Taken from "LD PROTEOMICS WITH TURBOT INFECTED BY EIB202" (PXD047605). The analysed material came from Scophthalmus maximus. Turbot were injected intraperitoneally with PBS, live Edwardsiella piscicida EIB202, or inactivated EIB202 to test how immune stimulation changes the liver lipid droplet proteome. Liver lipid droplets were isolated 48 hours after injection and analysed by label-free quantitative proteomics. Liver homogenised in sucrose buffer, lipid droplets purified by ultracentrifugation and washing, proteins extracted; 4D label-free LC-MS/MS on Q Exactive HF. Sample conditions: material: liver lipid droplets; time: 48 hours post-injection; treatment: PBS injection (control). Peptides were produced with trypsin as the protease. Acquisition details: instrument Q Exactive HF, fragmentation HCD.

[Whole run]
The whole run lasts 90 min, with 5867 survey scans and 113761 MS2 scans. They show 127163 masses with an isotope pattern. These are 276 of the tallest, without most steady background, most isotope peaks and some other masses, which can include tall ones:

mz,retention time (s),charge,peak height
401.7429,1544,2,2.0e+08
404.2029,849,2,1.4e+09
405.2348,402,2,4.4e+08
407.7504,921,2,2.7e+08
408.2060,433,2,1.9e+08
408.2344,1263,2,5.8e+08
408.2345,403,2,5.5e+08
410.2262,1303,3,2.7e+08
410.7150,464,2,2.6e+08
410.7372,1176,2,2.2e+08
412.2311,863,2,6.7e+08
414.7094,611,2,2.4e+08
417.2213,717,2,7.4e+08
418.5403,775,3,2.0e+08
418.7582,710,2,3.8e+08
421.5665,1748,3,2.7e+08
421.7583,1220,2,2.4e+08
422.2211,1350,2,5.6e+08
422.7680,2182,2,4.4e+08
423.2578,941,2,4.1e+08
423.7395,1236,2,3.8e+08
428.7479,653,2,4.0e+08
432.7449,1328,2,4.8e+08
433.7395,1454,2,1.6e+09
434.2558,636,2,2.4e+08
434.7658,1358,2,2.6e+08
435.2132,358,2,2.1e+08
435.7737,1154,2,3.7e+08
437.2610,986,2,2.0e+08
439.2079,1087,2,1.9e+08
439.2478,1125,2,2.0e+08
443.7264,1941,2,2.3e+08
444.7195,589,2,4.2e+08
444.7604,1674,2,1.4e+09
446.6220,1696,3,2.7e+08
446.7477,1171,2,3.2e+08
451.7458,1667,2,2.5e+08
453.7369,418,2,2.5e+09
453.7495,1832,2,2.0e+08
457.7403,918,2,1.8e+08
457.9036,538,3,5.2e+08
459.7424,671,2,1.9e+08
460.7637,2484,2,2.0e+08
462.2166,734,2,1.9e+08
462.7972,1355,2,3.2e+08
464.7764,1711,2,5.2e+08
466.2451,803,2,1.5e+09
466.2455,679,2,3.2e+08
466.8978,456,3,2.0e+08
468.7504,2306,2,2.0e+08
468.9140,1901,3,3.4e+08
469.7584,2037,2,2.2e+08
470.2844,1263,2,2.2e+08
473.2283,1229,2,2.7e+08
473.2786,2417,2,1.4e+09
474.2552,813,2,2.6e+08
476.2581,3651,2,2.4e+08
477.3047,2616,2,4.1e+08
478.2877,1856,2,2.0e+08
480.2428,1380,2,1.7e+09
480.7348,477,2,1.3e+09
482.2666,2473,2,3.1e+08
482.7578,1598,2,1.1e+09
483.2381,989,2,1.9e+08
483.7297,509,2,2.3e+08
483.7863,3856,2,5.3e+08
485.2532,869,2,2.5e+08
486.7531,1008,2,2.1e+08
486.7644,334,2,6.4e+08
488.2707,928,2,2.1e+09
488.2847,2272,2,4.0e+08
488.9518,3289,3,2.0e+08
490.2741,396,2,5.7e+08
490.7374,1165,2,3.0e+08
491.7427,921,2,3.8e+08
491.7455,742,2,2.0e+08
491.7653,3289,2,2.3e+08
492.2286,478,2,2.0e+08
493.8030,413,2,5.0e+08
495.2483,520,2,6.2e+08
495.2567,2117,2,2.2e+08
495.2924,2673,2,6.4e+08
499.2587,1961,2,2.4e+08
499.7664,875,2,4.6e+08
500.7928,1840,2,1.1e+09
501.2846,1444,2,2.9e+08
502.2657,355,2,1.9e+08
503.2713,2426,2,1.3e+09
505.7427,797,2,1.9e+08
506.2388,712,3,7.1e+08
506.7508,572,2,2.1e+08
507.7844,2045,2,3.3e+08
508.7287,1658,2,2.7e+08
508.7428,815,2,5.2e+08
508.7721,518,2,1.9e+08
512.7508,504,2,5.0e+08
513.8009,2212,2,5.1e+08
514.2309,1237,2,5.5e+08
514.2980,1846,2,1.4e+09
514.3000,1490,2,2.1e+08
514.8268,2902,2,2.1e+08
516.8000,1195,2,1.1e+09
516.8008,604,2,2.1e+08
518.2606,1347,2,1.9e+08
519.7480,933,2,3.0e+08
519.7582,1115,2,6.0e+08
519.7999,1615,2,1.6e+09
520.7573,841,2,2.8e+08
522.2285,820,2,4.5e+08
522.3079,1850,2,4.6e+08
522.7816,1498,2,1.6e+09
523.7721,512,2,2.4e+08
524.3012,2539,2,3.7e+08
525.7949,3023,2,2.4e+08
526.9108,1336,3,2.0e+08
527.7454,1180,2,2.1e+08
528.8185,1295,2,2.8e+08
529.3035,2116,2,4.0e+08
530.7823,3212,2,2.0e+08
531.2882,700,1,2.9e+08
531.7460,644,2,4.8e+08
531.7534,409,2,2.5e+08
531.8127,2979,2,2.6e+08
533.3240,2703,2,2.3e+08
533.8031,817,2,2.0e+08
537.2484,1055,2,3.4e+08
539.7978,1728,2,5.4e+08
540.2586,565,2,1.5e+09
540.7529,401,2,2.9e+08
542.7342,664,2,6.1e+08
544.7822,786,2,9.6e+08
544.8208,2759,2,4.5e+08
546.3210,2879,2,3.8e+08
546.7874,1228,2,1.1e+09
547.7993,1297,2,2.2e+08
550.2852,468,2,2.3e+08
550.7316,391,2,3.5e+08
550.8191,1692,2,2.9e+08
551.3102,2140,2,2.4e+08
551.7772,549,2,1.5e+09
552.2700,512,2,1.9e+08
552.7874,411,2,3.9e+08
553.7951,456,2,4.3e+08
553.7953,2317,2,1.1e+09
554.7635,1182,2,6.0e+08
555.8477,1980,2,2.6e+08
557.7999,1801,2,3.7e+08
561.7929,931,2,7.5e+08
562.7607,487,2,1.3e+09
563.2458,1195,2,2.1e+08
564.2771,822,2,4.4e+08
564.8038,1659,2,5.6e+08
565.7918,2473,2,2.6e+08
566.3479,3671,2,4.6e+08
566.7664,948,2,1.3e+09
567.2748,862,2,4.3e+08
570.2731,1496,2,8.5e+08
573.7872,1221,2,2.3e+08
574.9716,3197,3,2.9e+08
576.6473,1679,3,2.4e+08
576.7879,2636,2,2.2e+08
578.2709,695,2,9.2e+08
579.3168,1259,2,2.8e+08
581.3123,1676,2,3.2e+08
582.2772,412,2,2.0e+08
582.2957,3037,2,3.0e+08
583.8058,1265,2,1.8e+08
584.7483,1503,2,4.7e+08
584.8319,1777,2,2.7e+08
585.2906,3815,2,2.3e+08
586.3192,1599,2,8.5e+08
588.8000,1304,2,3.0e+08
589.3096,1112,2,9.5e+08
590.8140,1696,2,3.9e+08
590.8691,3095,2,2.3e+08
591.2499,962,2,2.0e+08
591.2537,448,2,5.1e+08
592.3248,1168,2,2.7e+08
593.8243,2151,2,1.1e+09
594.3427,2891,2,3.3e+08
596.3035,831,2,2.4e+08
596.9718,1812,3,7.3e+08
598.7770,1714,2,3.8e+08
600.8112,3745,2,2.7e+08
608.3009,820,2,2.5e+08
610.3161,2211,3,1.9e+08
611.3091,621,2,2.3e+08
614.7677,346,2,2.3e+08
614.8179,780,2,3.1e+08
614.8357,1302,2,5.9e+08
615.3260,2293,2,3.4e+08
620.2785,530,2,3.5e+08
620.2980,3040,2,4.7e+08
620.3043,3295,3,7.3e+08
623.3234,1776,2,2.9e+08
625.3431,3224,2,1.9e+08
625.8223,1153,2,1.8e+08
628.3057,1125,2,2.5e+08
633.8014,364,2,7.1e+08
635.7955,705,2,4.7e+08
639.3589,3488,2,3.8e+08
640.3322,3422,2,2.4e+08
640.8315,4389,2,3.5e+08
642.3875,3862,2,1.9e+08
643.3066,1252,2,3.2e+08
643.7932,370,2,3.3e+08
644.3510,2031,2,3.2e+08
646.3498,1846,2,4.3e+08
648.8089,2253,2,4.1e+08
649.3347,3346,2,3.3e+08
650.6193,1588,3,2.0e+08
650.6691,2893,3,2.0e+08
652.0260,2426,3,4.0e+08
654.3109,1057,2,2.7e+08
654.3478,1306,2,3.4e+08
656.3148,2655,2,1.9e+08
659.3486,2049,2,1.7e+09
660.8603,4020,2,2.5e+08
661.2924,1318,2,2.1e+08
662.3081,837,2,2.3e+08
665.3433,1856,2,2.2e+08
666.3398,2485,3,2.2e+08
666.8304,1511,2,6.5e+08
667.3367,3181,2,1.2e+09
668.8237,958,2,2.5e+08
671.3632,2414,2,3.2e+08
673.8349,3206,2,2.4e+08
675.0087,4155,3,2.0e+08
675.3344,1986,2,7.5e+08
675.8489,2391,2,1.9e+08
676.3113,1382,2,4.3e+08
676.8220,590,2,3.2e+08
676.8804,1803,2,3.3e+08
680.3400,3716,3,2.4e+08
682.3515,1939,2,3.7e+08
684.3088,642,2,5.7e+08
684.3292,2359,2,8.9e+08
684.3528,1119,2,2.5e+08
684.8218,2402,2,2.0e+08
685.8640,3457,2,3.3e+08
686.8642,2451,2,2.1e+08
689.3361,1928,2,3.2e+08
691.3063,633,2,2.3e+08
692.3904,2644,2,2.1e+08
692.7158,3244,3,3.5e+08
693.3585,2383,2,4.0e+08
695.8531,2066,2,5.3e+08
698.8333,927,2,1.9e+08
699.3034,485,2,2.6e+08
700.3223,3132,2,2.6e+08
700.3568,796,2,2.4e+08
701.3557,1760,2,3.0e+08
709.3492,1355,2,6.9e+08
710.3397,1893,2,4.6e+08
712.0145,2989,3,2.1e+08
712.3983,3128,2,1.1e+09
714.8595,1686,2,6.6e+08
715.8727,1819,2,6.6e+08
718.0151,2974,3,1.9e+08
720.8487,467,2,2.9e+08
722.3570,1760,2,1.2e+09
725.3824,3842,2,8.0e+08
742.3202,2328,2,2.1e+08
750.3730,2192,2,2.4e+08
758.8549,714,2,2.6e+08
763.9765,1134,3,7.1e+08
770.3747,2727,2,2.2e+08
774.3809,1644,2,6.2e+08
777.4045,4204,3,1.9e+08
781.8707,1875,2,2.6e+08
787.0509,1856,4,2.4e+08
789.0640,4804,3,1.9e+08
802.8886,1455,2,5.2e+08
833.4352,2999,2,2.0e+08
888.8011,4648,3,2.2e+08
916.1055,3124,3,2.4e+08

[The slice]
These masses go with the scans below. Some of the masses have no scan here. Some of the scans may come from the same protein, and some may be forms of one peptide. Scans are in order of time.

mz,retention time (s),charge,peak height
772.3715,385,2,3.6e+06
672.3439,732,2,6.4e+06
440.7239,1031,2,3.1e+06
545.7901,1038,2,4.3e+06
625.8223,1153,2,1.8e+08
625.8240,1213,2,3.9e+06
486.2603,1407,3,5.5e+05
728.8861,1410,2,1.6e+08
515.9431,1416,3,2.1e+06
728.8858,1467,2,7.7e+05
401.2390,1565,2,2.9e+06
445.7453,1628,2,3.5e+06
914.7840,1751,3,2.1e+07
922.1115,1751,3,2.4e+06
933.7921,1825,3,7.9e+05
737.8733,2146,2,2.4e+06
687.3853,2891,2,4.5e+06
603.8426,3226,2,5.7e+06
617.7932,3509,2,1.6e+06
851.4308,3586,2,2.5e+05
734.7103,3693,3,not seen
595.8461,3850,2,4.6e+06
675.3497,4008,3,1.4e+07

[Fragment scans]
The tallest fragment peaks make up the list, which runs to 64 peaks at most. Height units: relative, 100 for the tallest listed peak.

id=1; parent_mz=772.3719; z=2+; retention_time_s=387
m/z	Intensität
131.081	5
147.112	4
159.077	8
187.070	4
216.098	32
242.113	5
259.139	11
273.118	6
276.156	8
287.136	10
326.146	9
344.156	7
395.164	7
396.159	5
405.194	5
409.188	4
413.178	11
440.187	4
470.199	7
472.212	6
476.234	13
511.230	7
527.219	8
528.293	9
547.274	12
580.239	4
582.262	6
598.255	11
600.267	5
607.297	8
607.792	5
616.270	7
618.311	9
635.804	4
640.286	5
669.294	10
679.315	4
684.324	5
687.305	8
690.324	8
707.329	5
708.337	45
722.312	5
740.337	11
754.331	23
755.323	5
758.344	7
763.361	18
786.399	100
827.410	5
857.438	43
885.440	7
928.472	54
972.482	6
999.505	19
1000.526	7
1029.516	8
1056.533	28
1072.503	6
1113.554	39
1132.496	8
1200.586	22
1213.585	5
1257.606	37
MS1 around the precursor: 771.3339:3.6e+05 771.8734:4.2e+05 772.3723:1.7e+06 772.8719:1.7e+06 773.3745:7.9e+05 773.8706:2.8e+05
Fragment assignments: {"y1 +K": 147.112, "y2 +E": 276.156, "y3 +E": 405.194, "y4 +A": 476.234, "y5 +A": 547.274, "y6 +A": 618.311, "y8 +PA": 786.399, "y9 +A": 857.438, "y10 +A": 928.472, "y11 +A": 999.505, "y12 +G": 1056.533, "y13 +G": 1113.554, "y14 +S": 1200.586, "y15 +G": 1257.606, "b2 +SA": 159.077, "b3 +G": 216.098, "b4 +A": 287.136, "b5 +G": 344.156, "b9": 616.270, "b10 +A": 687.305, "b11 +A": 758.344, "y17-H2O^2": 684.324, "b5-H2O": 326.146, "b6-H2O": 413.178, "b7-H2O": 470.199, "b8-H2O": 527.219, "b9-H2O": 598.255, "b10-H2O": 669.294, "b11-H2O": 740.337, "a2": 131.081, "a4": 259.139, "parent-H2O^2": 763.361, "int. GAGS": 273.118}
Likeliest peptide: SAGAGSGGAAAPAAAAEEK [99%]
Source protein: a variant or close relative of Ferritin (F2P81_004458, A0A6A4TJQ5)

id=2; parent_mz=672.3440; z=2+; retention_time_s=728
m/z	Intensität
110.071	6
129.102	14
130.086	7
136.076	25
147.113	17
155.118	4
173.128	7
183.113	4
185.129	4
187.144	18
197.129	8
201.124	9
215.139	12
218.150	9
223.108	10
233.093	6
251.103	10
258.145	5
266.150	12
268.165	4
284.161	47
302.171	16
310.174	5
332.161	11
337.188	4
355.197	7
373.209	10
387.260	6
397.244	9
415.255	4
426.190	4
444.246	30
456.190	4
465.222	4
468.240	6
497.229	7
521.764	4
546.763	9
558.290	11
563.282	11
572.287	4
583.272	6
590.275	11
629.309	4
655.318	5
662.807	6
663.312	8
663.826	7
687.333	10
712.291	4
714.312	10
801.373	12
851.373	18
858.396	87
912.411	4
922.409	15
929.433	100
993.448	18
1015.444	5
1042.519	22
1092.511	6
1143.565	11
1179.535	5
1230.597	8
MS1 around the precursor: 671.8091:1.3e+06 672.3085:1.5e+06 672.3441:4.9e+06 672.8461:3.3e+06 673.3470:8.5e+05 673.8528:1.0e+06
Fragment assignments: {"y1 +K": 147.113, "y2 +A": 218.150, "y4 +PE": 444.246, "y5 +N": 558.290, "y6 +E": 687.333, "y7 +N": 801.373, "y8 +G": 858.396, "y9 +A": 929.433, "y9^2": 465.222, "y10 +L": 1042.519, "y10^2": 521.764, "y11 +T": 1143.565, "y11^2": 572.287, "y12 +S": 1230.597, "b2 +LS": 201.124, "b3 +T": 302.171, "b4 +L": 415.255, "y1-H2O": 129.102, "y1-NH3": 130.086, "y9-NH3": 912.411, "y11-H2O^2": 563.282, "b2-H2O": 183.113, "b3-H2O": 284.161, "b4-H2O": 397.244, "a2": 173.128, "a4": 387.260, "parent-NH3^2": 663.826, "int. LA": 185.129, "int. TL-CO": 187.144, "int. TL-H2O": 197.129, "int. TL": 215.139, "int. STLA": 373.209}
Likeliest peptide: LSTLAGNENPEAK [99%]
Source protein: Ferritin (F2P81_004458, A0A6A4TJQ5)

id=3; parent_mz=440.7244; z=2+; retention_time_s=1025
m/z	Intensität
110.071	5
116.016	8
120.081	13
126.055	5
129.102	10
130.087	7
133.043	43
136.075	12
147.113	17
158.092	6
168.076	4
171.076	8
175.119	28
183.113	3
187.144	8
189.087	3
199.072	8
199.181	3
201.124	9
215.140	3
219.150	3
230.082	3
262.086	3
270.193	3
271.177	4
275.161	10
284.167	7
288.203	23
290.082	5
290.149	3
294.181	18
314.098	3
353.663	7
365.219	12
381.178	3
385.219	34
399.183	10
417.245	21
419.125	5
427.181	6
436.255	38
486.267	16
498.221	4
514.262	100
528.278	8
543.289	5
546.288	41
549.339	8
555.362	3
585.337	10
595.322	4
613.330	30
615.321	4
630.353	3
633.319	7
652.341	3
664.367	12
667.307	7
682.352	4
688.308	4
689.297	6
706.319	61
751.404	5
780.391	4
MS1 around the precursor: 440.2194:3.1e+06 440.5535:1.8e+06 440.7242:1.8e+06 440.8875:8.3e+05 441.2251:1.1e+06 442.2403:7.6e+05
Fragment assignments: {"y1 +K": 147.113, "y2 +F": 294.181, "y3 +A": 365.219, "y4 +A": 436.255, "y5 +I": 549.339, "y6 +D": 664.367, "y7 +S": 751.404, "y1-H2O": 129.102, "y1-NH3": 130.087, "b2-H2O": 199.072, "b3-H2O": 314.098, "b4-H2O": 427.181, "b5-H2O": 498.221, "a2": 189.087, "immonium F": 120.081}
Likeliest peptide: ESDIAAFK [99%]
Source protein: Acetyltransferase component of pyruvate dehydrogenase complex (F2P81_008830, A0A6A4ST09)
Looks chimeric with: RLDEVC[+57.0215]EELR, 3+, precursor 440.22. Ions: y1 175.119, b2 270.193, y2 288.203, b3 385.219, y3 417.245, b4 514.262, y4 546.288, b5 613.330, y5 706.319

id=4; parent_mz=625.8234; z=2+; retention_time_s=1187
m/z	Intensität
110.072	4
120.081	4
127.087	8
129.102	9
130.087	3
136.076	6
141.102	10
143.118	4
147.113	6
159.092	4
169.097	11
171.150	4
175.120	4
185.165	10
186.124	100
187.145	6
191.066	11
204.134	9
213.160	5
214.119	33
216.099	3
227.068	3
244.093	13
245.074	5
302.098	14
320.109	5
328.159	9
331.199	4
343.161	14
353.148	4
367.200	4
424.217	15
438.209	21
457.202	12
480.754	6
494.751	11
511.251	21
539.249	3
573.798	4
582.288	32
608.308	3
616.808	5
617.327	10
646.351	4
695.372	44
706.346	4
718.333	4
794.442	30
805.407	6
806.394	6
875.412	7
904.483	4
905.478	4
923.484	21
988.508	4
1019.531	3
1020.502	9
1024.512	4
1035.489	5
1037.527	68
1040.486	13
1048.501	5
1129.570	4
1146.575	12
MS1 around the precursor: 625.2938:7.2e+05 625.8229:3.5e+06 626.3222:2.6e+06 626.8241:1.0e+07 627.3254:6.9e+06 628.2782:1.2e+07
Fragment assignments: {"y1 +K": 147.113, "y2 +G": 204.134, "y3 +Y": 367.200, "y4 +G": 424.217, "y5 +S": 511.251, "y6 +A": 582.288, "y7 +I": 695.372, "y8 +V": 794.442, "y9 +E": 923.484, "y10 +N": 1037.527, "b2 +NV": 214.119, "b3 +N": 328.159, "b4 +E": 457.202, "y1-H2O": 129.102, "y1-NH3": 130.087, "y9-H2O": 905.478, "y10-NH3": 1020.502, "b5-NH3": 539.249, "a2": 186.124, "int. VI-CO": 185.165, "int. VI": 213.160, "int. ASG": 216.099, "int. NE": 244.093, "int. VNE": 343.161, "immonium Y": 136.076}
Likeliest peptide: NVNEVIASGYGK [99%]
Source protein: Ferritin (F2P81_004458, A0A6A4TJQ5)

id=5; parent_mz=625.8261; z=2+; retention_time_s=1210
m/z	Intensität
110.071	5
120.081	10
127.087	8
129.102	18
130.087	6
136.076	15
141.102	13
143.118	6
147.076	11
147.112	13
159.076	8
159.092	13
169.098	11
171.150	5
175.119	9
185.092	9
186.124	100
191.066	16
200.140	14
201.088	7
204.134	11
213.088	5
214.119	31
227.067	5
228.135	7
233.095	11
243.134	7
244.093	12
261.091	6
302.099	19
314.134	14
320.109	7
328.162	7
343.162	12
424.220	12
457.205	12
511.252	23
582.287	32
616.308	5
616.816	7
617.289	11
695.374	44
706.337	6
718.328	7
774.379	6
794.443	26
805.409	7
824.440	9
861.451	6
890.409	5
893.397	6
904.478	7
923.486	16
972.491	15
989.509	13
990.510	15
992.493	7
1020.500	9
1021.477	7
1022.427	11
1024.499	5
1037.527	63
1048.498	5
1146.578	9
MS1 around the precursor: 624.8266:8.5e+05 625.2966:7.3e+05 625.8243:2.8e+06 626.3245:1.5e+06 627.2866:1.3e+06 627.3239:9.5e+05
The same precursor as scan 4 and at about the same time. The peaks in common include scan 4's y2, y4, y5, y6, y7, y8, y9 and y10.
Fragment assignments: {"y1 +K": 147.112, "y2 +G": 204.134, "y4 +GY": 424.220, "y5 +S": 511.252, "y6 +A": 582.287, "y7 +I": 695.374, "y8 +V": 794.443, "y9 +E": 923.486, "y10 +N": 1037.527, "b2 +NV": 214.119, "b3 +N": 328.162, "b4 +E": 457.205, "y1-H2O": 129.102, "y1-NH3": 130.087, "y10-NH3": 1020.500, "a2": 186.124, "parent-H2O^2": 616.816, "int. AS": 159.076, "int. NE": 244.093, "int. VNE": 343.162, "immonium Y": 136.076}
Likeliest peptide: NVNEVIASGYGK [90%]
Source protein: Ferritin (F2P81_004458, A0A6A4TJQ5)

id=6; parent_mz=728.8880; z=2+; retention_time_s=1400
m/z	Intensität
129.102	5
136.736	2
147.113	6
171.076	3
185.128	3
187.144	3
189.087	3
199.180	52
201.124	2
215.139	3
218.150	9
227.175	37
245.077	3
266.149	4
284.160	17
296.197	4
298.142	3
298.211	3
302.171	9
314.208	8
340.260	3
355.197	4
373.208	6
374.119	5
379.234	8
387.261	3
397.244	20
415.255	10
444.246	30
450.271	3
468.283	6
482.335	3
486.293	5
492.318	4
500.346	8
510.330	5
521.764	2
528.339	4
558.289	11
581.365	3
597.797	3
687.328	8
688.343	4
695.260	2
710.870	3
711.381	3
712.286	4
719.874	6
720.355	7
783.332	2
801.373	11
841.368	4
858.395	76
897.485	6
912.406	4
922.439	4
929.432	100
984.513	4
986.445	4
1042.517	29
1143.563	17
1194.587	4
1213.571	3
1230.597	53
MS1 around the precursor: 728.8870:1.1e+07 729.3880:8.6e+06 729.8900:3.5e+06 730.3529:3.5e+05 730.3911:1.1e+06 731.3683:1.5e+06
Compared with scan 2, this peptide measures about 113.09 Da heavier. The peaks in common include scan 2's y6, y7, y8, y9, y10, y10^2, y11 and y12. Shifted by that mass: scan 2's b2 to 314.208 (b3 here), b3 to 415.255 (b4 here), b4 to 528.339 (b5 here).
Fragment assignments: {"y1 +K": 147.113, "y2 +A": 218.150, "y4 +PE": 444.246, "y5 +N": 558.289, "y6 +E": 687.328, "y7 +N": 801.373, "y8 +G": 858.395, "y9 +A": 929.432, "y10 +L": 1042.517, "y10^2": 521.764, "y11 +T": 1143.563, "y12 +S": 1230.597, "b2 +LL": 227.175, "b3 +S": 314.208, "b4 +T": 415.255, "b5 +L": 528.339, "y1-H2O": 129.102, "y2-NH3": 201.124, "y8-NH3": 841.368, "y9-NH3": 912.406, "y12-NH3": 1213.571, "b3-H2O": 296.197, "b4-H2O": 397.244, "b5-H2O": 510.330, "b6-H2O": 581.365, "a2": 199.180, "a4": 387.261, "a5": 500.346, "parent-H2O^2": 719.874, "int. ST-H2O": 171.076, "int. LA": 185.128, "int. TL-CO": 187.144, "int. ST": 189.087, "int. TL": 215.139, "int. LST-H2O": 284.160, "int. PEA": 298.142, "int. LST": 302.171, "int. STLA": 373.208}
Likeliest peptide: LLSTLAGNENPEAK [99%]
Source protein: Ferritin (F2P81_004458, A0A6A4TJQ5)

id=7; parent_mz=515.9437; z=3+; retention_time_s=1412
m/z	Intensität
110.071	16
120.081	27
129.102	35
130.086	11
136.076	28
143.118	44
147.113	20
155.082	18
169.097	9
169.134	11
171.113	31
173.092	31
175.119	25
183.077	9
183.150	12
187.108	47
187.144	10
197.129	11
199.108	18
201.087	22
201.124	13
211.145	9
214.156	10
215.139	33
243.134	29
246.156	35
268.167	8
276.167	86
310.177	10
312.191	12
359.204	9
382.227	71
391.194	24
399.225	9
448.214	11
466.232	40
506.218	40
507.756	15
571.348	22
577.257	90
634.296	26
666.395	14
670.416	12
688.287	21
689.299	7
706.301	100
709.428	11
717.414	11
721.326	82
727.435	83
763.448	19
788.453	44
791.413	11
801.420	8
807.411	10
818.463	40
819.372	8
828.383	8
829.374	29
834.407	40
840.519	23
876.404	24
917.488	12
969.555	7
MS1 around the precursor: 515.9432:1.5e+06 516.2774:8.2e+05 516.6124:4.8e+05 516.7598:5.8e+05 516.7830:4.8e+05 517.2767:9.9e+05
Fragment assignments: {"y1 +R": 175.119, "y2 +T": 276.167, "y3 +D": 391.194, "y4 +D": 506.218, "y5 +A": 577.257, "y6 +E": 706.301, "y8 +GI": 876.404, "b5": 571.348, "b6 +V": 670.416, "b7 +G": 727.435, "b8 +I": 840.519, "b9 +E": 969.555, "y6-H2O": 688.287, "b3-H2O^2": 169.134, "b7-H2O": 709.428}
Likeliest peptide: KILESVGIEADDTR [99%]
Source protein: Ferritin (F2P81_004458, A0A6A4TJQ5)
Looks chimeric with: TPLSWSDAR, 2+, precursor 516.76. Ions: b2 199.108, y2 246.156, b3 312.191, b4 399.225, y4 448.214, y5 634.296, y6 721.326, y7 834.407

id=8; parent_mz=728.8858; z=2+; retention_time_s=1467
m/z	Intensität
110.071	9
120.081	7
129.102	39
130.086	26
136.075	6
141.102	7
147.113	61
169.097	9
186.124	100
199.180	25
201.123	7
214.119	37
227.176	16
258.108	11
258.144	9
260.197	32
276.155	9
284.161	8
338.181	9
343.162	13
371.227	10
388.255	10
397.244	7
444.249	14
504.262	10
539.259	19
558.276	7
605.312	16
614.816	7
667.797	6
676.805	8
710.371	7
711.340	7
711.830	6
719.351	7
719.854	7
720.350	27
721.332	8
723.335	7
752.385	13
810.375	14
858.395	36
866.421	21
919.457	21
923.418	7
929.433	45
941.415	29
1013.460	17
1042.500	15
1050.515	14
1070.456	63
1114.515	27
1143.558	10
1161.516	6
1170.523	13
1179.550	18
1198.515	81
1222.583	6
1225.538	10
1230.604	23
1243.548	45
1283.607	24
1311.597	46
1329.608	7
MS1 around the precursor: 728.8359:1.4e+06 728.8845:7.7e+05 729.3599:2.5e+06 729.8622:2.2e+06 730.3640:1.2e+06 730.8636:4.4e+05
Same precursor as scan 6. The peaks in common include scan 6's b2, y1, y4, y8, y9, y10, y11 and y12.
Fragment assignments: {"y1 +K": 147.113, "y4 +PEA": 444.249, "y8": 858.395, "y9 +A": 929.433, "y10 +L": 1042.500, "y11 +T": 1143.558, "y12 +S": 1230.604, "b2 +LL": 227.176, "y1-H2O": 129.102, "y1-NH3": 130.086, "y2-NH3": 201.123, "b4-H2O": 397.244, "b12-NH3": 1222.583, "a2": 199.180}
Likeliest peptide: LLSTLAGNENPEAK [98%]
Source protein: Ferritin (F2P81_004458, A0A6A4TJQ5)

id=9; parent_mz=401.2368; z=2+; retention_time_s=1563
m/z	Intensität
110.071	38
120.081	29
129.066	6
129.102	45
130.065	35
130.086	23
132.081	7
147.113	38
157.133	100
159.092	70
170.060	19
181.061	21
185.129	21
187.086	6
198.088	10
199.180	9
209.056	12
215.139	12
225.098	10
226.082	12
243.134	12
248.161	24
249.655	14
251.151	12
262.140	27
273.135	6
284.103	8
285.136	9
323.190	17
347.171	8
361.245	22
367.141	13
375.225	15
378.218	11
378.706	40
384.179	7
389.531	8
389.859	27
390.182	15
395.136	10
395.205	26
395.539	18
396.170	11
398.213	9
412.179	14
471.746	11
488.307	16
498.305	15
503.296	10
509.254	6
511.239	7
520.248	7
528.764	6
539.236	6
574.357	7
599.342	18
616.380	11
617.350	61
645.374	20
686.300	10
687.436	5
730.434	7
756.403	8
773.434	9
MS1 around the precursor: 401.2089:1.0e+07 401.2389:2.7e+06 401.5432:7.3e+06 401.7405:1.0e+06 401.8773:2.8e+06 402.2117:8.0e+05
Fragment assignments: {"y1 +K": 147.113, "y2 +D": 262.140, "y3 +L": 375.225, "y4 +L": 488.307, "y5 +E": 617.350, "y6 +I": 730.434, "b2 +AI": 185.129, "y1-H2O": 129.102, "y1-NH3": 130.086, "y5-H2O": 599.342, "a2": 157.133}
Likeliest peptide: AIELLDK [90%]
Source protein: Ferritin (F2P81_004458, A0A6A4TJQ5)
Looks chimeric with: QNWQFHLTK, 3+, precursor 401.21. Ions: y2 248.161, y3 361.245, y4 498.305, y5 645.374, y6 773.434

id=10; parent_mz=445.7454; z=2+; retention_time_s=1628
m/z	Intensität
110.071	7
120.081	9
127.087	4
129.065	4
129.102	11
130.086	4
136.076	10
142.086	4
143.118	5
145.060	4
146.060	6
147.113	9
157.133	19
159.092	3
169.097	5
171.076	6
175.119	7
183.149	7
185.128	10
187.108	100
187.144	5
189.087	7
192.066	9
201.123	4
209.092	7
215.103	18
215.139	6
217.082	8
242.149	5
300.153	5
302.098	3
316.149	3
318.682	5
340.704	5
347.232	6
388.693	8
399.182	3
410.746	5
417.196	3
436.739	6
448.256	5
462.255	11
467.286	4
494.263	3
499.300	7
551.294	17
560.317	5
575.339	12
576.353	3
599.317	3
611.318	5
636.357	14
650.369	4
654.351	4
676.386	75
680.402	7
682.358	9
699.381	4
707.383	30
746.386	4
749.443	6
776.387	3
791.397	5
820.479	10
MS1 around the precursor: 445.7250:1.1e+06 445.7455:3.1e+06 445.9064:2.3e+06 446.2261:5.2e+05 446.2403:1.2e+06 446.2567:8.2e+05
Fragment assignments: {"y1 +K": 147.113, "y3 +SL": 347.232, "y4 +D": 462.255, "y5 +L": 575.339, "y6 +T": 676.386, "b2 +DV": 215.103, "b3 +T": 316.149, "y1-H2O": 129.102, "y1-NH3": 130.086, "a2": 187.108, "parent-H2O^2": 436.739, "int. TL-CO": 187.144, "int. VT": 201.123, "int. TL": 215.139, "int. TLDS": 417.196}
Likeliest peptide: DVTLDSLK [99%]
Source protein: Acetyltransferase component of pyruvate dehydrogenase complex (F2P81_008830, A0A6A4ST09)
Looks chimeric with: TDADIALHINPR, 3+, precursor 445.91. Ions: y1 175.119, b2 217.082, y4 499.300, y5 636.357, y6 749.443, y7 820.479

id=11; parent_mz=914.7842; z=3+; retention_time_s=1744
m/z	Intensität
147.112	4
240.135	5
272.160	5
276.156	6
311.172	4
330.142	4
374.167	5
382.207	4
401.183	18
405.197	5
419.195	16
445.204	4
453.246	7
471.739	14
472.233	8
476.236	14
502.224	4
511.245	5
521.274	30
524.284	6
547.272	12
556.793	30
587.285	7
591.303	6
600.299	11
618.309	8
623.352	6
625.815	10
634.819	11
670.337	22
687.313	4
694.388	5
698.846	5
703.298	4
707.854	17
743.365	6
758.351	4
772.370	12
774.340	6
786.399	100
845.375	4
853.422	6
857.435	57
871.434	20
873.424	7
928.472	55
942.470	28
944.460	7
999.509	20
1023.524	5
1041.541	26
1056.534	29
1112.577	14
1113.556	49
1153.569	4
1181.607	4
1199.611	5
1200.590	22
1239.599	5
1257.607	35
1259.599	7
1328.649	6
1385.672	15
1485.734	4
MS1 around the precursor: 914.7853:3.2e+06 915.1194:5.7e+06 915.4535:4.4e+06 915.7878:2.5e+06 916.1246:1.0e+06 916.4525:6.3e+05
Compared with scan 1, this peptide measures about 1198.60 Da heavier. Shared peaks include scan 1's y8, y9, y10, y11, y12, y13, y14 and y15. Moved by the same mass: that scan's b4 to 1485.734 (b18 here).
Fragment assignments: {"y1 +K": 147.112, "y2 +E": 276.156, "y3 +E": 405.197, "y4 +A": 476.236, "y5 +A": 547.272, "y6 +A": 618.309, "y8 +PA": 786.399, "y9 +A": 857.435, "y10 +A": 928.472, "y11 +A": 999.509, "y12 +G": 1056.534, "y13 +G": 1113.556, "y14 +S": 1200.590, "y15 +G": 1257.607, "y16 +A": 1328.649, "y17 +G": 1385.672, "b3 +LAS": 272.160, "b4 +M[+15.9949]": 419.195, "b6 +PA": 587.285, "b9 +GGA": 772.370, "b10 +V": 871.434, "b11 +A": 942.470, "b12 +V": 1041.541, "b13 +A": 1112.577, "b14 +S": 1199.611, "b18": 1485.734, "y6-H2O": 600.299, "y15-H2O": 1239.599, "y29-H2O^2": 1153.569, "b4-H2O": 401.183, "b10-H2O": 853.422, "b12-H2O": 1023.524, "b14-H2O": 1181.607, "int. AAP": 240.135, "int. AAAP": 311.172, "int. PAAAA": 382.207, "int. PAGGAV": 453.246}
Likeliest peptide: LASM[+15.9949]PAGGAVAVASSAGAGSGGAAAPAAAAEEK [99%]
Source protein: a variant or close relative of Ferritin (F2P81_004458, A0A6A4TJQ5)

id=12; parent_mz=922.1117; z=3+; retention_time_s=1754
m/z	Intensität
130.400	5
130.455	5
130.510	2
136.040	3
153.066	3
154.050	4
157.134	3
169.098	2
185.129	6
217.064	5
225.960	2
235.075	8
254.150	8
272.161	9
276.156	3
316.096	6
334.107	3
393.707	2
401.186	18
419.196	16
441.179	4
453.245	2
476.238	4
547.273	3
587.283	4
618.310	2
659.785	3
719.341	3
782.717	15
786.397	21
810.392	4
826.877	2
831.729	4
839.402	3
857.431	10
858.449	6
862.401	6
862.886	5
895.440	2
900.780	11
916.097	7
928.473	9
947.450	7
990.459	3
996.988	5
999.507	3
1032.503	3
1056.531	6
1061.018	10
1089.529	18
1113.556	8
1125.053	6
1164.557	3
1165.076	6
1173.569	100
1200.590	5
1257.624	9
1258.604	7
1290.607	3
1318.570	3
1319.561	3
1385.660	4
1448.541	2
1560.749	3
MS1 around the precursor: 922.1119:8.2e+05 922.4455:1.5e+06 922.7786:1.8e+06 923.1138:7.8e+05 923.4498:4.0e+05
Fragment assignments: no ion series assigned
Likeliest peptide: unknown

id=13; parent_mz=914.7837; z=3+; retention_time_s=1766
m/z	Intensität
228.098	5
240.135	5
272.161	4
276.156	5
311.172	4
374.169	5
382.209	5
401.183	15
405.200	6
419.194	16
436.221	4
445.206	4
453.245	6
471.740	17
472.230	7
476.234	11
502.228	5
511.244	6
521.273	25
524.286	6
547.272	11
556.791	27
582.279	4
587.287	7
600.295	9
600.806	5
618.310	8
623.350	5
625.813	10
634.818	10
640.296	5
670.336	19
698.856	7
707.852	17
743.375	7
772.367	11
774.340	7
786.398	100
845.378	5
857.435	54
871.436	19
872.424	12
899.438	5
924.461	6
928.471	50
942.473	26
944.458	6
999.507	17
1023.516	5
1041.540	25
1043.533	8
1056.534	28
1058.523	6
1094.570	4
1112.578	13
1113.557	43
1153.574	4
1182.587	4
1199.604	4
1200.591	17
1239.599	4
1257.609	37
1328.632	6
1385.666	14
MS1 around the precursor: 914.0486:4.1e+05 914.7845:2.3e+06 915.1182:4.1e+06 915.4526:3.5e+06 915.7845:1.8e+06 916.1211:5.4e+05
The same precursor as scan 11 and at about the same time. Recurring here: scan 11's y10, y11, y12, y13, y14, y15, y16 and y17.
Fragment assignments: {"y2 +EK": 276.156, "y3 +E": 405.200, "y4 +A": 476.234, "y5 +A": 547.272, "y6 +A": 618.310, "y8 +PA": 786.398, "y9 +A": 857.435, "y10 +A": 928.471, "y11 +A": 999.507, "y12 +G": 1056.534, "y13 +G": 1113.557, "y14 +S": 1200.591, "y15 +G": 1257.609, "y16 +A": 1328.632, "y17 +G": 1385.666, "b3 +LAS": 272.161, "b4 +M[+15.9949]": 419.194, "b6 +PA": 587.287, "b9 +GGA": 772.367, "b10 +V": 871.436, "b11 +A": 942.473, "b12 +V": 1041.540, "b13 +A": 1112.578, "b14 +S": 1199.604, "y6-H2O": 600.295, "y14-H2O": 1182.587, "y15-H2O": 1239.599, "y29-H2O^2": 1153.574, "b4-H2O": 401.183, "b11-H2O": 924.461, "b12-H2O": 1023.516, "b13-H2O": 1094.570, "int. AAP": 240.135, "int. AAAP": 311.172, "int. PAAAA": 382.209, "int. PAGGAV": 453.245}
Likeliest peptide: LASM[+15.9949]PAGGAVAVASSAGAGSGGAAAPAAAAEEK [99%]
Source protein: a variant or close relative of Ferritin (F2P81_004458, A0A6A4TJQ5)

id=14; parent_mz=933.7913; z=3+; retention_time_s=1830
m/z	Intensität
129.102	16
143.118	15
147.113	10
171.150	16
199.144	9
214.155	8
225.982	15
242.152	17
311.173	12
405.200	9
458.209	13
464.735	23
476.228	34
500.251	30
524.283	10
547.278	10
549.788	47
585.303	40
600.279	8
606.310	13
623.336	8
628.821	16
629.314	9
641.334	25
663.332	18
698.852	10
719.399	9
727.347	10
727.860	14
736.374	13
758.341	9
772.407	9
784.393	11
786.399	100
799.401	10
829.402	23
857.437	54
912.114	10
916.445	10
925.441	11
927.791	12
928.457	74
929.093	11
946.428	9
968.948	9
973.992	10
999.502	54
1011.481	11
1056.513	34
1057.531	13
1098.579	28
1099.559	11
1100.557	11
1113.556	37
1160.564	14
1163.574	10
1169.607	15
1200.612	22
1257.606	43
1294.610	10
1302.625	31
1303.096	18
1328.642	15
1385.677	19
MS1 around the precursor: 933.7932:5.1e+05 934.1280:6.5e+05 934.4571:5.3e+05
Fragment assignments: {"y1 +K": 147.113, "y3 +EE": 405.200, "y4 +A": 476.228, "y5 +A": 547.278, "y8 +PAA": 786.399, "y9 +A": 857.437, "y10^2 +A": 464.735, "y11^2 +A": 500.251, "y12 +G": 1056.513, "y13 +G": 1113.556, "y15 +GS": 1257.606, "y15^2": 629.314, "y16 +A": 1328.642, "y17 +G": 1385.677, "b2 +[+57.0215]-LA": 242.152, "b8": 758.341, "b9 +A": 829.402, "b10 +V": 928.457, "b11 +A": 999.502, "b12 +V": 1098.579, "b13 +A": 1169.607, "y1-H2O": 129.102, "b3-H2O": 311.173, "b4-H2O": 458.209, "a1": 143.118, "a2": 214.155, "parent-H2O^3": 927.791}
Likeliest peptide: [+57.0215]-LASM[+15.9949]PAGGAVAVASSAGAGSGGAAAPAAAAEEK [30%]
Source protein: a variant or close relative of Ferritin (F2P81_004458, A0A6A4TJQ5), if the peptide is right

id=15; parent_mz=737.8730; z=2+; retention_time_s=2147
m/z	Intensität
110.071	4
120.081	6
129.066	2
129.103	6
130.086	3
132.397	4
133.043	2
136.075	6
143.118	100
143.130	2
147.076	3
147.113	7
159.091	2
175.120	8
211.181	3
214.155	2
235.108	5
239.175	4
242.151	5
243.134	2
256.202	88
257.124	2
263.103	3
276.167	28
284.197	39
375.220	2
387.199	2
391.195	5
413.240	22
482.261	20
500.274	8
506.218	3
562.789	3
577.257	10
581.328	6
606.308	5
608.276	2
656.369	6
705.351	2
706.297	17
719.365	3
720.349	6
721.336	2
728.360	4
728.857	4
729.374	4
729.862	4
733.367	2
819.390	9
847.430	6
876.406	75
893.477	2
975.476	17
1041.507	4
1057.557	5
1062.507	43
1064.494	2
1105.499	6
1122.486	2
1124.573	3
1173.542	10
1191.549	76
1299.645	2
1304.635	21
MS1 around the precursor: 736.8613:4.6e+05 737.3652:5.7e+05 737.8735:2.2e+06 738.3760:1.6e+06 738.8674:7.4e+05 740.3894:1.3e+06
Compared with scan 7, the neutral mass is about 71.08 Da lighter. Recurring here: scan 7's y1, y2, y3, y4, y5, y6 and y8. Shifted by that mass: that scan's b5 to 500.274 (b4 here).
Fragment assignments: {"y1 +R": 175.120, "y2 +T": 276.167, "y3 +D": 391.195, "y4 +D": 506.218, "y5 +A": 577.257, "y6 +E": 706.297, "y7 +I": 819.390, "y8 +G": 876.406, "y9 +V": 975.476, "y10 +S": 1062.507, "y11 +E": 1191.549, "y12 +L": 1304.635, "b2 +[+57.0215]-IL": 284.197, "b3 +E": 413.240, "b4 +S": 500.274, "y11-H2O": 1173.542, "b4-H2O": 482.261, "b5-H2O": 581.328, "a1": 143.118, "a2": 256.202, "int. LE": 243.134}
Likeliest peptide: [+57.0215]-ILESVGIEADDTR [85%]
Source protein: Ferritin (F2P81_004458, A0A6A4TJQ5)

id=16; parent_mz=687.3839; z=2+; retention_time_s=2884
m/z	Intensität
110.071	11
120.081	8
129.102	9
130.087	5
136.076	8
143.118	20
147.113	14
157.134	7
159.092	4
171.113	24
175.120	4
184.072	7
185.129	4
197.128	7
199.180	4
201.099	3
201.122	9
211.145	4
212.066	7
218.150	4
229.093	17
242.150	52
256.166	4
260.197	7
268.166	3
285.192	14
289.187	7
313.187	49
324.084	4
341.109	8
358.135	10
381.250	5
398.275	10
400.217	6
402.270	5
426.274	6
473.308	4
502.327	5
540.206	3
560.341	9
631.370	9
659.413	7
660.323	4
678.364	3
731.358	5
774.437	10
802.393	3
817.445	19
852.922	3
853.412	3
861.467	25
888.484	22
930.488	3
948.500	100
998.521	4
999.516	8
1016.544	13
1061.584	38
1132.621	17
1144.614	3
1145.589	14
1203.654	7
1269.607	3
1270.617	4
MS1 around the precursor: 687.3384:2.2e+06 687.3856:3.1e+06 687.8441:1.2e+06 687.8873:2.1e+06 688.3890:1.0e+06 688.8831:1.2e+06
Fragment assignments: {"y1 +K": 147.113, "y2 +A": 218.150, "y3 +A": 289.187, "y4 +L": 402.270, "y5 +A": 473.308, "y6 +S": 560.341, "y7 +V": 659.413, "y8 +D": 774.437, "y9 +S": 861.467, "y10 +S": 948.500, "y11 +I": 1061.584, "y12 +A": 1132.621, "y13 +A": 1203.654, "b2 +GL": 171.113, "b3 +A": 242.150, "b4 +A": 313.187, "b5 +I": 426.274, "y1-H2O": 129.102, "y1-NH3": 130.087, "y2-NH3": 201.122, "y10-H2O": 930.488, "a2": 143.118, "a4": 285.192, "a5": 398.275, "int. LA-CO": 157.134, "int. LA": 185.129, "int. LAA": 256.166}
Likeliest peptide: GLAAISSDVSALAAK [99%]
Source protein: Acetyltransferase component of pyruvate dehydrogenase complex (F2P81_008830, A0A6A4ST09)
Looks chimeric with: NNEQAWEEILK, 2+, precursor 687.34. Ions: b2 229.093, y2 260.197, b3 358.135, y4 502.327, y5 631.370, y6 817.445, y7 888.484, y8 1016.544, y9 1145.589

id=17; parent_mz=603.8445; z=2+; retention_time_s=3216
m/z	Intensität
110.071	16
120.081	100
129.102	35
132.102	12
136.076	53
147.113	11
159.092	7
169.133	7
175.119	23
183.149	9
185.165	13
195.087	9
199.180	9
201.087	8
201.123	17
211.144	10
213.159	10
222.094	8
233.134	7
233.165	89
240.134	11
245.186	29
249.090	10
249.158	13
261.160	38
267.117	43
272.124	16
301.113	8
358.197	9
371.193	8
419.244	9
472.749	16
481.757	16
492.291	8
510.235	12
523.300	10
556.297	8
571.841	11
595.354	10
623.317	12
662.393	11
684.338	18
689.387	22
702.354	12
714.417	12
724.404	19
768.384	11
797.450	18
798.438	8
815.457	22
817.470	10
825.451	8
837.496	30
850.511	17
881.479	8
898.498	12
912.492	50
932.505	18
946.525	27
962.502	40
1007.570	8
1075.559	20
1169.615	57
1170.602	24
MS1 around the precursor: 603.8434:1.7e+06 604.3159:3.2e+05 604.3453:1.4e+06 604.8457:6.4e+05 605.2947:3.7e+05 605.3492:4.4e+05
Fragment assignments: {"y1 +L": 132.102, "y2 +L": 245.186, "y6": 689.387, "y8 +EK": 946.525, "b2 +FL": 261.160, "b6": 714.417, "b7 +T": 815.457, "b8 +M[+15.9949]": 962.502, "b8^2": 481.757, "b7-H2O": 797.450, "b7-NH3": 798.438, "b8-CH4SO": 898.498, "b8-H2O^2": 472.749, "a2": 233.165, "parent-CH4SO^2": 571.841, "immonium F": 120.081}
Likeliest peptide: FLEKPVTM[+15.9949]LL [99%]
Source protein: Acetyltransferase component of pyruvate dehydrogenase complex (F2P81_008830, A0A6A4ST09)

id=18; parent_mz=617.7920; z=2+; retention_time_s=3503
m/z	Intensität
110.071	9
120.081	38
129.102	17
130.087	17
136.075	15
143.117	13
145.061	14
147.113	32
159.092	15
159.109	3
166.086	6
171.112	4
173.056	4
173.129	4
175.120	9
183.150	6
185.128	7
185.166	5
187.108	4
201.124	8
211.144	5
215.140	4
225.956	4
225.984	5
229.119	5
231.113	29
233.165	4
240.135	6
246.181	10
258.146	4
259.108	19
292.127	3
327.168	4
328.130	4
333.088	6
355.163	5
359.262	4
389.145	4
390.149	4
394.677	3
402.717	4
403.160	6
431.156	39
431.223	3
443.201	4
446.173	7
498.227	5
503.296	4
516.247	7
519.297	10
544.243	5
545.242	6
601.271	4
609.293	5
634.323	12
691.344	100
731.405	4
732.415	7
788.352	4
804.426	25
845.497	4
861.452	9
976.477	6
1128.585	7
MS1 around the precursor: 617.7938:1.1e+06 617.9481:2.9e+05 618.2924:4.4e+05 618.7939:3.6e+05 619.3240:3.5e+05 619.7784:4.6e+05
Fragment assignments: no ion series assigned
Likeliest peptide: unidentified

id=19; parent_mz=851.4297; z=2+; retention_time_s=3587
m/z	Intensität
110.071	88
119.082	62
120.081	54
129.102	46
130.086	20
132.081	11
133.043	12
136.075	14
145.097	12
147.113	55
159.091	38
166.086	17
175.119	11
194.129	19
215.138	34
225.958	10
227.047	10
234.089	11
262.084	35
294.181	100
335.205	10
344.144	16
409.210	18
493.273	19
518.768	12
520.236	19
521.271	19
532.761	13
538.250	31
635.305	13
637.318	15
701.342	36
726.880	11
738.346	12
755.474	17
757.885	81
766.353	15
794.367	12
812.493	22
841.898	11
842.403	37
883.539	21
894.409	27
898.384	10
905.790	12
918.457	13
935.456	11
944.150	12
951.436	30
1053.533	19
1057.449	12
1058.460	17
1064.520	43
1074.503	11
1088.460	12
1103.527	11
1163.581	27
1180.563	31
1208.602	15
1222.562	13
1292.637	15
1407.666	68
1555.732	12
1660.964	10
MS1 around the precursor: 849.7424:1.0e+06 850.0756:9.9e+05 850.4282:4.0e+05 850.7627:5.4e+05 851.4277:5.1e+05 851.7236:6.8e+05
Fragment assignments: no ion series assigned
Likeliest peptide: no reliable match

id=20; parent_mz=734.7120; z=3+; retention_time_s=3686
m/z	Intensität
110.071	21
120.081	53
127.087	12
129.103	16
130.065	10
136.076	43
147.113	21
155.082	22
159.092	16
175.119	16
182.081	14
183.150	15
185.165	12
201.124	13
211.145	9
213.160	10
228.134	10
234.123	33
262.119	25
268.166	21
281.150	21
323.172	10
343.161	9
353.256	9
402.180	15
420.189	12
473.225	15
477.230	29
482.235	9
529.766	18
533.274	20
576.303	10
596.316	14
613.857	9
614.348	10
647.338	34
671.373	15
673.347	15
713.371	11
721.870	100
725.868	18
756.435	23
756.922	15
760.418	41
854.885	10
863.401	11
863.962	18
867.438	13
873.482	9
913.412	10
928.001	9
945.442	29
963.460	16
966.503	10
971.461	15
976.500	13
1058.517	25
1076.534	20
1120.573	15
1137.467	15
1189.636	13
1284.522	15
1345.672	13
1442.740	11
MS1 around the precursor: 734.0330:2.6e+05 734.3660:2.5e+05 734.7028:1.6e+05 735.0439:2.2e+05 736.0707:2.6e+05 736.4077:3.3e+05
Fragment assignments: {"y1 +K": 147.113, "y5": 477.230, "y6 +V": 576.303, "y7 +A": 647.338, "y8 +L": 760.418, "y11 +SC[+57.0215]I": 1120.573, "y13 +PQ": 1345.672, "y13^2": 673.347, "y14 +P": 1442.740, "y14^2": 721.870, "b2 +NF": 262.119, "b4 +SA": 420.189, "b5 +I": 533.274, "y1-H2O": 129.103, "b4-H2O": 402.180, "a2": 234.123, "int. AVG": 228.134, "int. PPQ": 323.172, "immonium F": 120.081}
Likeliest peptide: NFSAIINPPQSC[+57.0215]ILAVGGSEK [99%]
Source protein: Acetyltransferase component of pyruvate dehydrogenase complex (F2P81_008830, A0A6A4ST09)

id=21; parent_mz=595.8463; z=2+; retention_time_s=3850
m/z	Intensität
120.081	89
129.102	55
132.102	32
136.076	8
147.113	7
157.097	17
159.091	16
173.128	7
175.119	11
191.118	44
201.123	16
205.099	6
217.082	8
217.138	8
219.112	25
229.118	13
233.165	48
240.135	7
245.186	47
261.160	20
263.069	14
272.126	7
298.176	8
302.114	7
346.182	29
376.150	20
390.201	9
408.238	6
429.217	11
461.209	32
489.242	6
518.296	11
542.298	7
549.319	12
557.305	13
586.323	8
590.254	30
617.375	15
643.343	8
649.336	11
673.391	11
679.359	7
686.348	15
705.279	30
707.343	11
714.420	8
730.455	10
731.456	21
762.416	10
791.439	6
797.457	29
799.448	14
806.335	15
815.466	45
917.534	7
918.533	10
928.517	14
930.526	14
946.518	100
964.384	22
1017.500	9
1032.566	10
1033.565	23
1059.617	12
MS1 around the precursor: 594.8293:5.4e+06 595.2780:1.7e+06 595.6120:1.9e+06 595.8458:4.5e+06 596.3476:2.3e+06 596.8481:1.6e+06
Relative to scan 17, this peptide measures about 16.00 Da lighter. Shared peaks include scan 17's b2, b6, b7, y1 and y2. Shifted by that mass: that scan's b8 to 946.518, y6 to 673.391, y8 to 930.526.
Fragment assignments: {"y1 +L": 132.102, "y2 +L": 245.186, "y6": 673.391, "y8 +EK": 930.526, "b2 +FL": 261.160, "b3 +E": 390.201, "b4 +K": 518.296, "b6 +PV": 714.420, "b7 +T": 815.466, "b7^2": 408.238, "b8 +M": 946.518, "b7-H2O": 797.457, "a2": 233.165, "int. PVT": 298.176, "int. TML": 346.182, "int. PVTM": 429.217, "int. PVTML": 542.298, "immonium F": 120.081}
Likeliest peptide: FLEKPVTMLL [99%]
Source protein: Acetyltransferase component of pyruvate dehydrogenase complex (F2P81_008830, A0A6A4ST09)

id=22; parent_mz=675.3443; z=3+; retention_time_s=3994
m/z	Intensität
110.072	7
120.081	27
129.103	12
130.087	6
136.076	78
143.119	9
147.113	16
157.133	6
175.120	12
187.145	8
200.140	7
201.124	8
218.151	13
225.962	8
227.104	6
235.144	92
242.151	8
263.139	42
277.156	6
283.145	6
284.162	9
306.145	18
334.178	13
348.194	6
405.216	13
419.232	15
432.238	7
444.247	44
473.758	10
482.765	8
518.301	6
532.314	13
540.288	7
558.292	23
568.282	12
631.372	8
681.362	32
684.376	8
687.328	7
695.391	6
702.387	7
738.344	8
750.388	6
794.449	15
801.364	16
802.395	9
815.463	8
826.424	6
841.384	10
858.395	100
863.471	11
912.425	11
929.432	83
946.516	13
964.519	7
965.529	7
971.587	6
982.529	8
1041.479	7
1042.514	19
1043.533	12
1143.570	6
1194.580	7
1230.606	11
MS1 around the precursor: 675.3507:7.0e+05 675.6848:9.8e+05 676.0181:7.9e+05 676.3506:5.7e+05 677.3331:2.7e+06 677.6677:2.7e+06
Relative to scan 6, the neutral mass is about 567.25 Da heavier. The peaks in common include that scan's y5, y6, y7, y8, y9, y10, y11 and y12.
Fragment assignments: {"y1 +K": 147.113, "y2 +A": 218.151, "y4 +PE": 444.247, "y5 +N": 558.292, "y6 +E": 687.328, "y7 +N": 801.364, "y8 +G": 858.395, "y9 +A": 929.432, "y10 +L": 1042.514, "y11 +T": 1143.570, "y12 +S": 1230.606, "b2 +YV": 263.139, "b3 +A": 334.178, "b4 +A": 405.216, "b5 +Y": 568.282, "b6 +L": 681.362, "b7 +L": 794.449, "b9 +ST": 982.529, "y1-H2O": 129.103, "y1-NH3": 130.087, "y2-H2O": 200.140, "y2-NH3": 201.124, "y5-H2O": 540.288, "y8-NH3": 841.384, "b8-H2O": 863.471, "b9-H2O": 964.519, "a2": 235.144, "int. PE": 227.104, "int. VAA": 242.151, "int. YL": 277.156, "int. AAY": 306.145, "int. AYL": 348.194, "int. AAYL": 419.232, "immonium Y": 136.076, "b9-H2O isotope": 965.529}
Likeliest peptide: YVAAYLLSTLAGNENPEAK [90%]
Source protein: Ferritin (F2P81_004458, A0A6A4TJQ5)

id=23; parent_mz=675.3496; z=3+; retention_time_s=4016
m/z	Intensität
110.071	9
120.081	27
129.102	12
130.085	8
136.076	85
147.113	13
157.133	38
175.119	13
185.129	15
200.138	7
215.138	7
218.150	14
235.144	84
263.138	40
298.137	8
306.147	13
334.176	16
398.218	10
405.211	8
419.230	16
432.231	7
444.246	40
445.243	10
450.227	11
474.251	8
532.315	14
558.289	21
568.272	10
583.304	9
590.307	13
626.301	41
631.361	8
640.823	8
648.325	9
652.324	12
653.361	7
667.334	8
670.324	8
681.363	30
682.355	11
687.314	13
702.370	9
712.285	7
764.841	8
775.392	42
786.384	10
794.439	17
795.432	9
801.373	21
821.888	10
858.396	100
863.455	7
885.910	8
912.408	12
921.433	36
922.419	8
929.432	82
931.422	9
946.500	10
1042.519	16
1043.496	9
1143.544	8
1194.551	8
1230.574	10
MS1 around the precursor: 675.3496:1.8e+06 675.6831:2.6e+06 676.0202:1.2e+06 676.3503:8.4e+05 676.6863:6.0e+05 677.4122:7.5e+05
Same precursor as scan 22 and at about the same time. Recurring here: that scan's y1, y2, y4, y5, y7, y8, y9 and y10.
Fragment assignments: {"y1 +K": 147.113, "y2 +A": 218.150, "y4 +PE": 444.246, "y5 +N": 558.289, "y7 +NE": 801.373, "y8 +G": 858.396, "y9 +A": 929.432, "y10 +L": 1042.519, "b2 +YV": 263.138, "b3 +A": 334.176, "b4 +A": 405.211, "b5 +Y": 568.272, "b6 +L": 681.363, "b7 +L": 794.439, "y1-H2O": 129.102, "y1-NH3": 130.085, "y2-H2O": 200.138, "y9-NH3": 912.408, "b8-H2O": 863.455, "a2": 235.144, "a6": 653.361, "int. LA-CO": 157.133, "int. LA": 185.129, "int. TL": 215.138, "int. PEA": 298.137, "int. AAY": 306.147, "int. AAYL": 419.230, "immonium Y": 136.076}
Likeliest peptide: YVAAYLLSTLAGNENPEAK [99%]
Source protein: Ferritin (F2P81_004458, A0A6A4TJQ5)

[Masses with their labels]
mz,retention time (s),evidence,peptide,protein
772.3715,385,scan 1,SAGAGSGGAAAPAAAAEEK,a variant or close relative of Ferritin (A0A6A4TJQ5)
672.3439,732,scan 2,LSTLAGNENPEAK,Ferritin (A0A6A4TJQ5)
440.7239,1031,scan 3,ESDIAAFK,Acetyltransferase component of pyruvate dehydrogenase complex (A0A6A4ST09)
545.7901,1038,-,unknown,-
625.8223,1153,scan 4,NVNEVIASGYGK,Ferritin (A0A6A4TJQ5)
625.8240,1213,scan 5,NVNEVIASGYGK,Ferritin (A0A6A4TJQ5)
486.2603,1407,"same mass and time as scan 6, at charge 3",LLSTLAGNENPEAK,Ferritin (A0A6A4TJQ5)
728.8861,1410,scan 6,LLSTLAGNENPEAK,Ferritin (A0A6A4TJQ5)
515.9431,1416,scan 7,KILESVGIEADDTR,Ferritin (A0A6A4TJQ5)
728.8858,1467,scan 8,LLSTLAGNENPEAK,Ferritin (A0A6A4TJQ5)
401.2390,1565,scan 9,AIELLDK,Ferritin (A0A6A4TJQ5)
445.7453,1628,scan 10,DVTLDSLK,Acetyltransferase component of pyruvate dehydrogenase complex (A0A6A4ST09)
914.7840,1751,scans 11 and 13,LASM[+15.9949]PAGGAVAVASSAGAGSGGAAAPAAAAEEK,a variant or close relative of Ferritin (A0A6A4TJQ5)
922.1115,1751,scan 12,unknown,-
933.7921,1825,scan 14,[+57.0215]-LASM[+15.9949]PAGGAVAVASSAGAGSGGAAAPAAAAEEK (only a guess),"a variant or close relative of Ferritin (A0A6A4TJQ5), if the peptide is right"
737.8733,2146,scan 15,[+57.0215]-ILESVGIEADDTR,Ferritin (A0A6A4TJQ5)
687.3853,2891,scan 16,GLAAISSDVSALAAK,Acetyltransferase component of pyruvate dehydrogenase complex (A0A6A4ST09)
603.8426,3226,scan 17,FLEKPVTM[+15.9949]LL,Acetyltransferase component of pyruvate dehydrogenase complex (A0A6A4ST09)
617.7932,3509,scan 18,unknown,-
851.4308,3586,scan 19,unknown,-
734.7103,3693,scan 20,NFSAIINPPQSC[+57.0215]ILAVGGSEK,Acetyltransferase component of pyruvate dehydrogenase complex (A0A6A4ST09)
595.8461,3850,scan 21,FLEKPVTMLL,Acetyltransferase component of pyruvate dehydrogenase complex (A0A6A4ST09)
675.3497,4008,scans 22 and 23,YVAAYLLSTLAGNENPEAK,Ferritin (A0A6A4TJQ5)

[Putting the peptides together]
- Scans 1, 2, 4, 5, 6, 7, 8, 9, 11, 13, 15, 22 and 23: 9 peptides of Ferritin (F2P81_004458, A0A6A4TJQ5) or of its close relatives. Scan 14 may belong here too.
- Scans 3, 10, 16, 17, 20 and 21: 5 peptides of Acetyltransferase component of pyruvate dehydrogenase complex (F2P81_008830, A0A6A4ST09). These scans cover residues 609-616, 731-738, 967-981, 1009-1029 and 1072-1081 of its 1081 residues.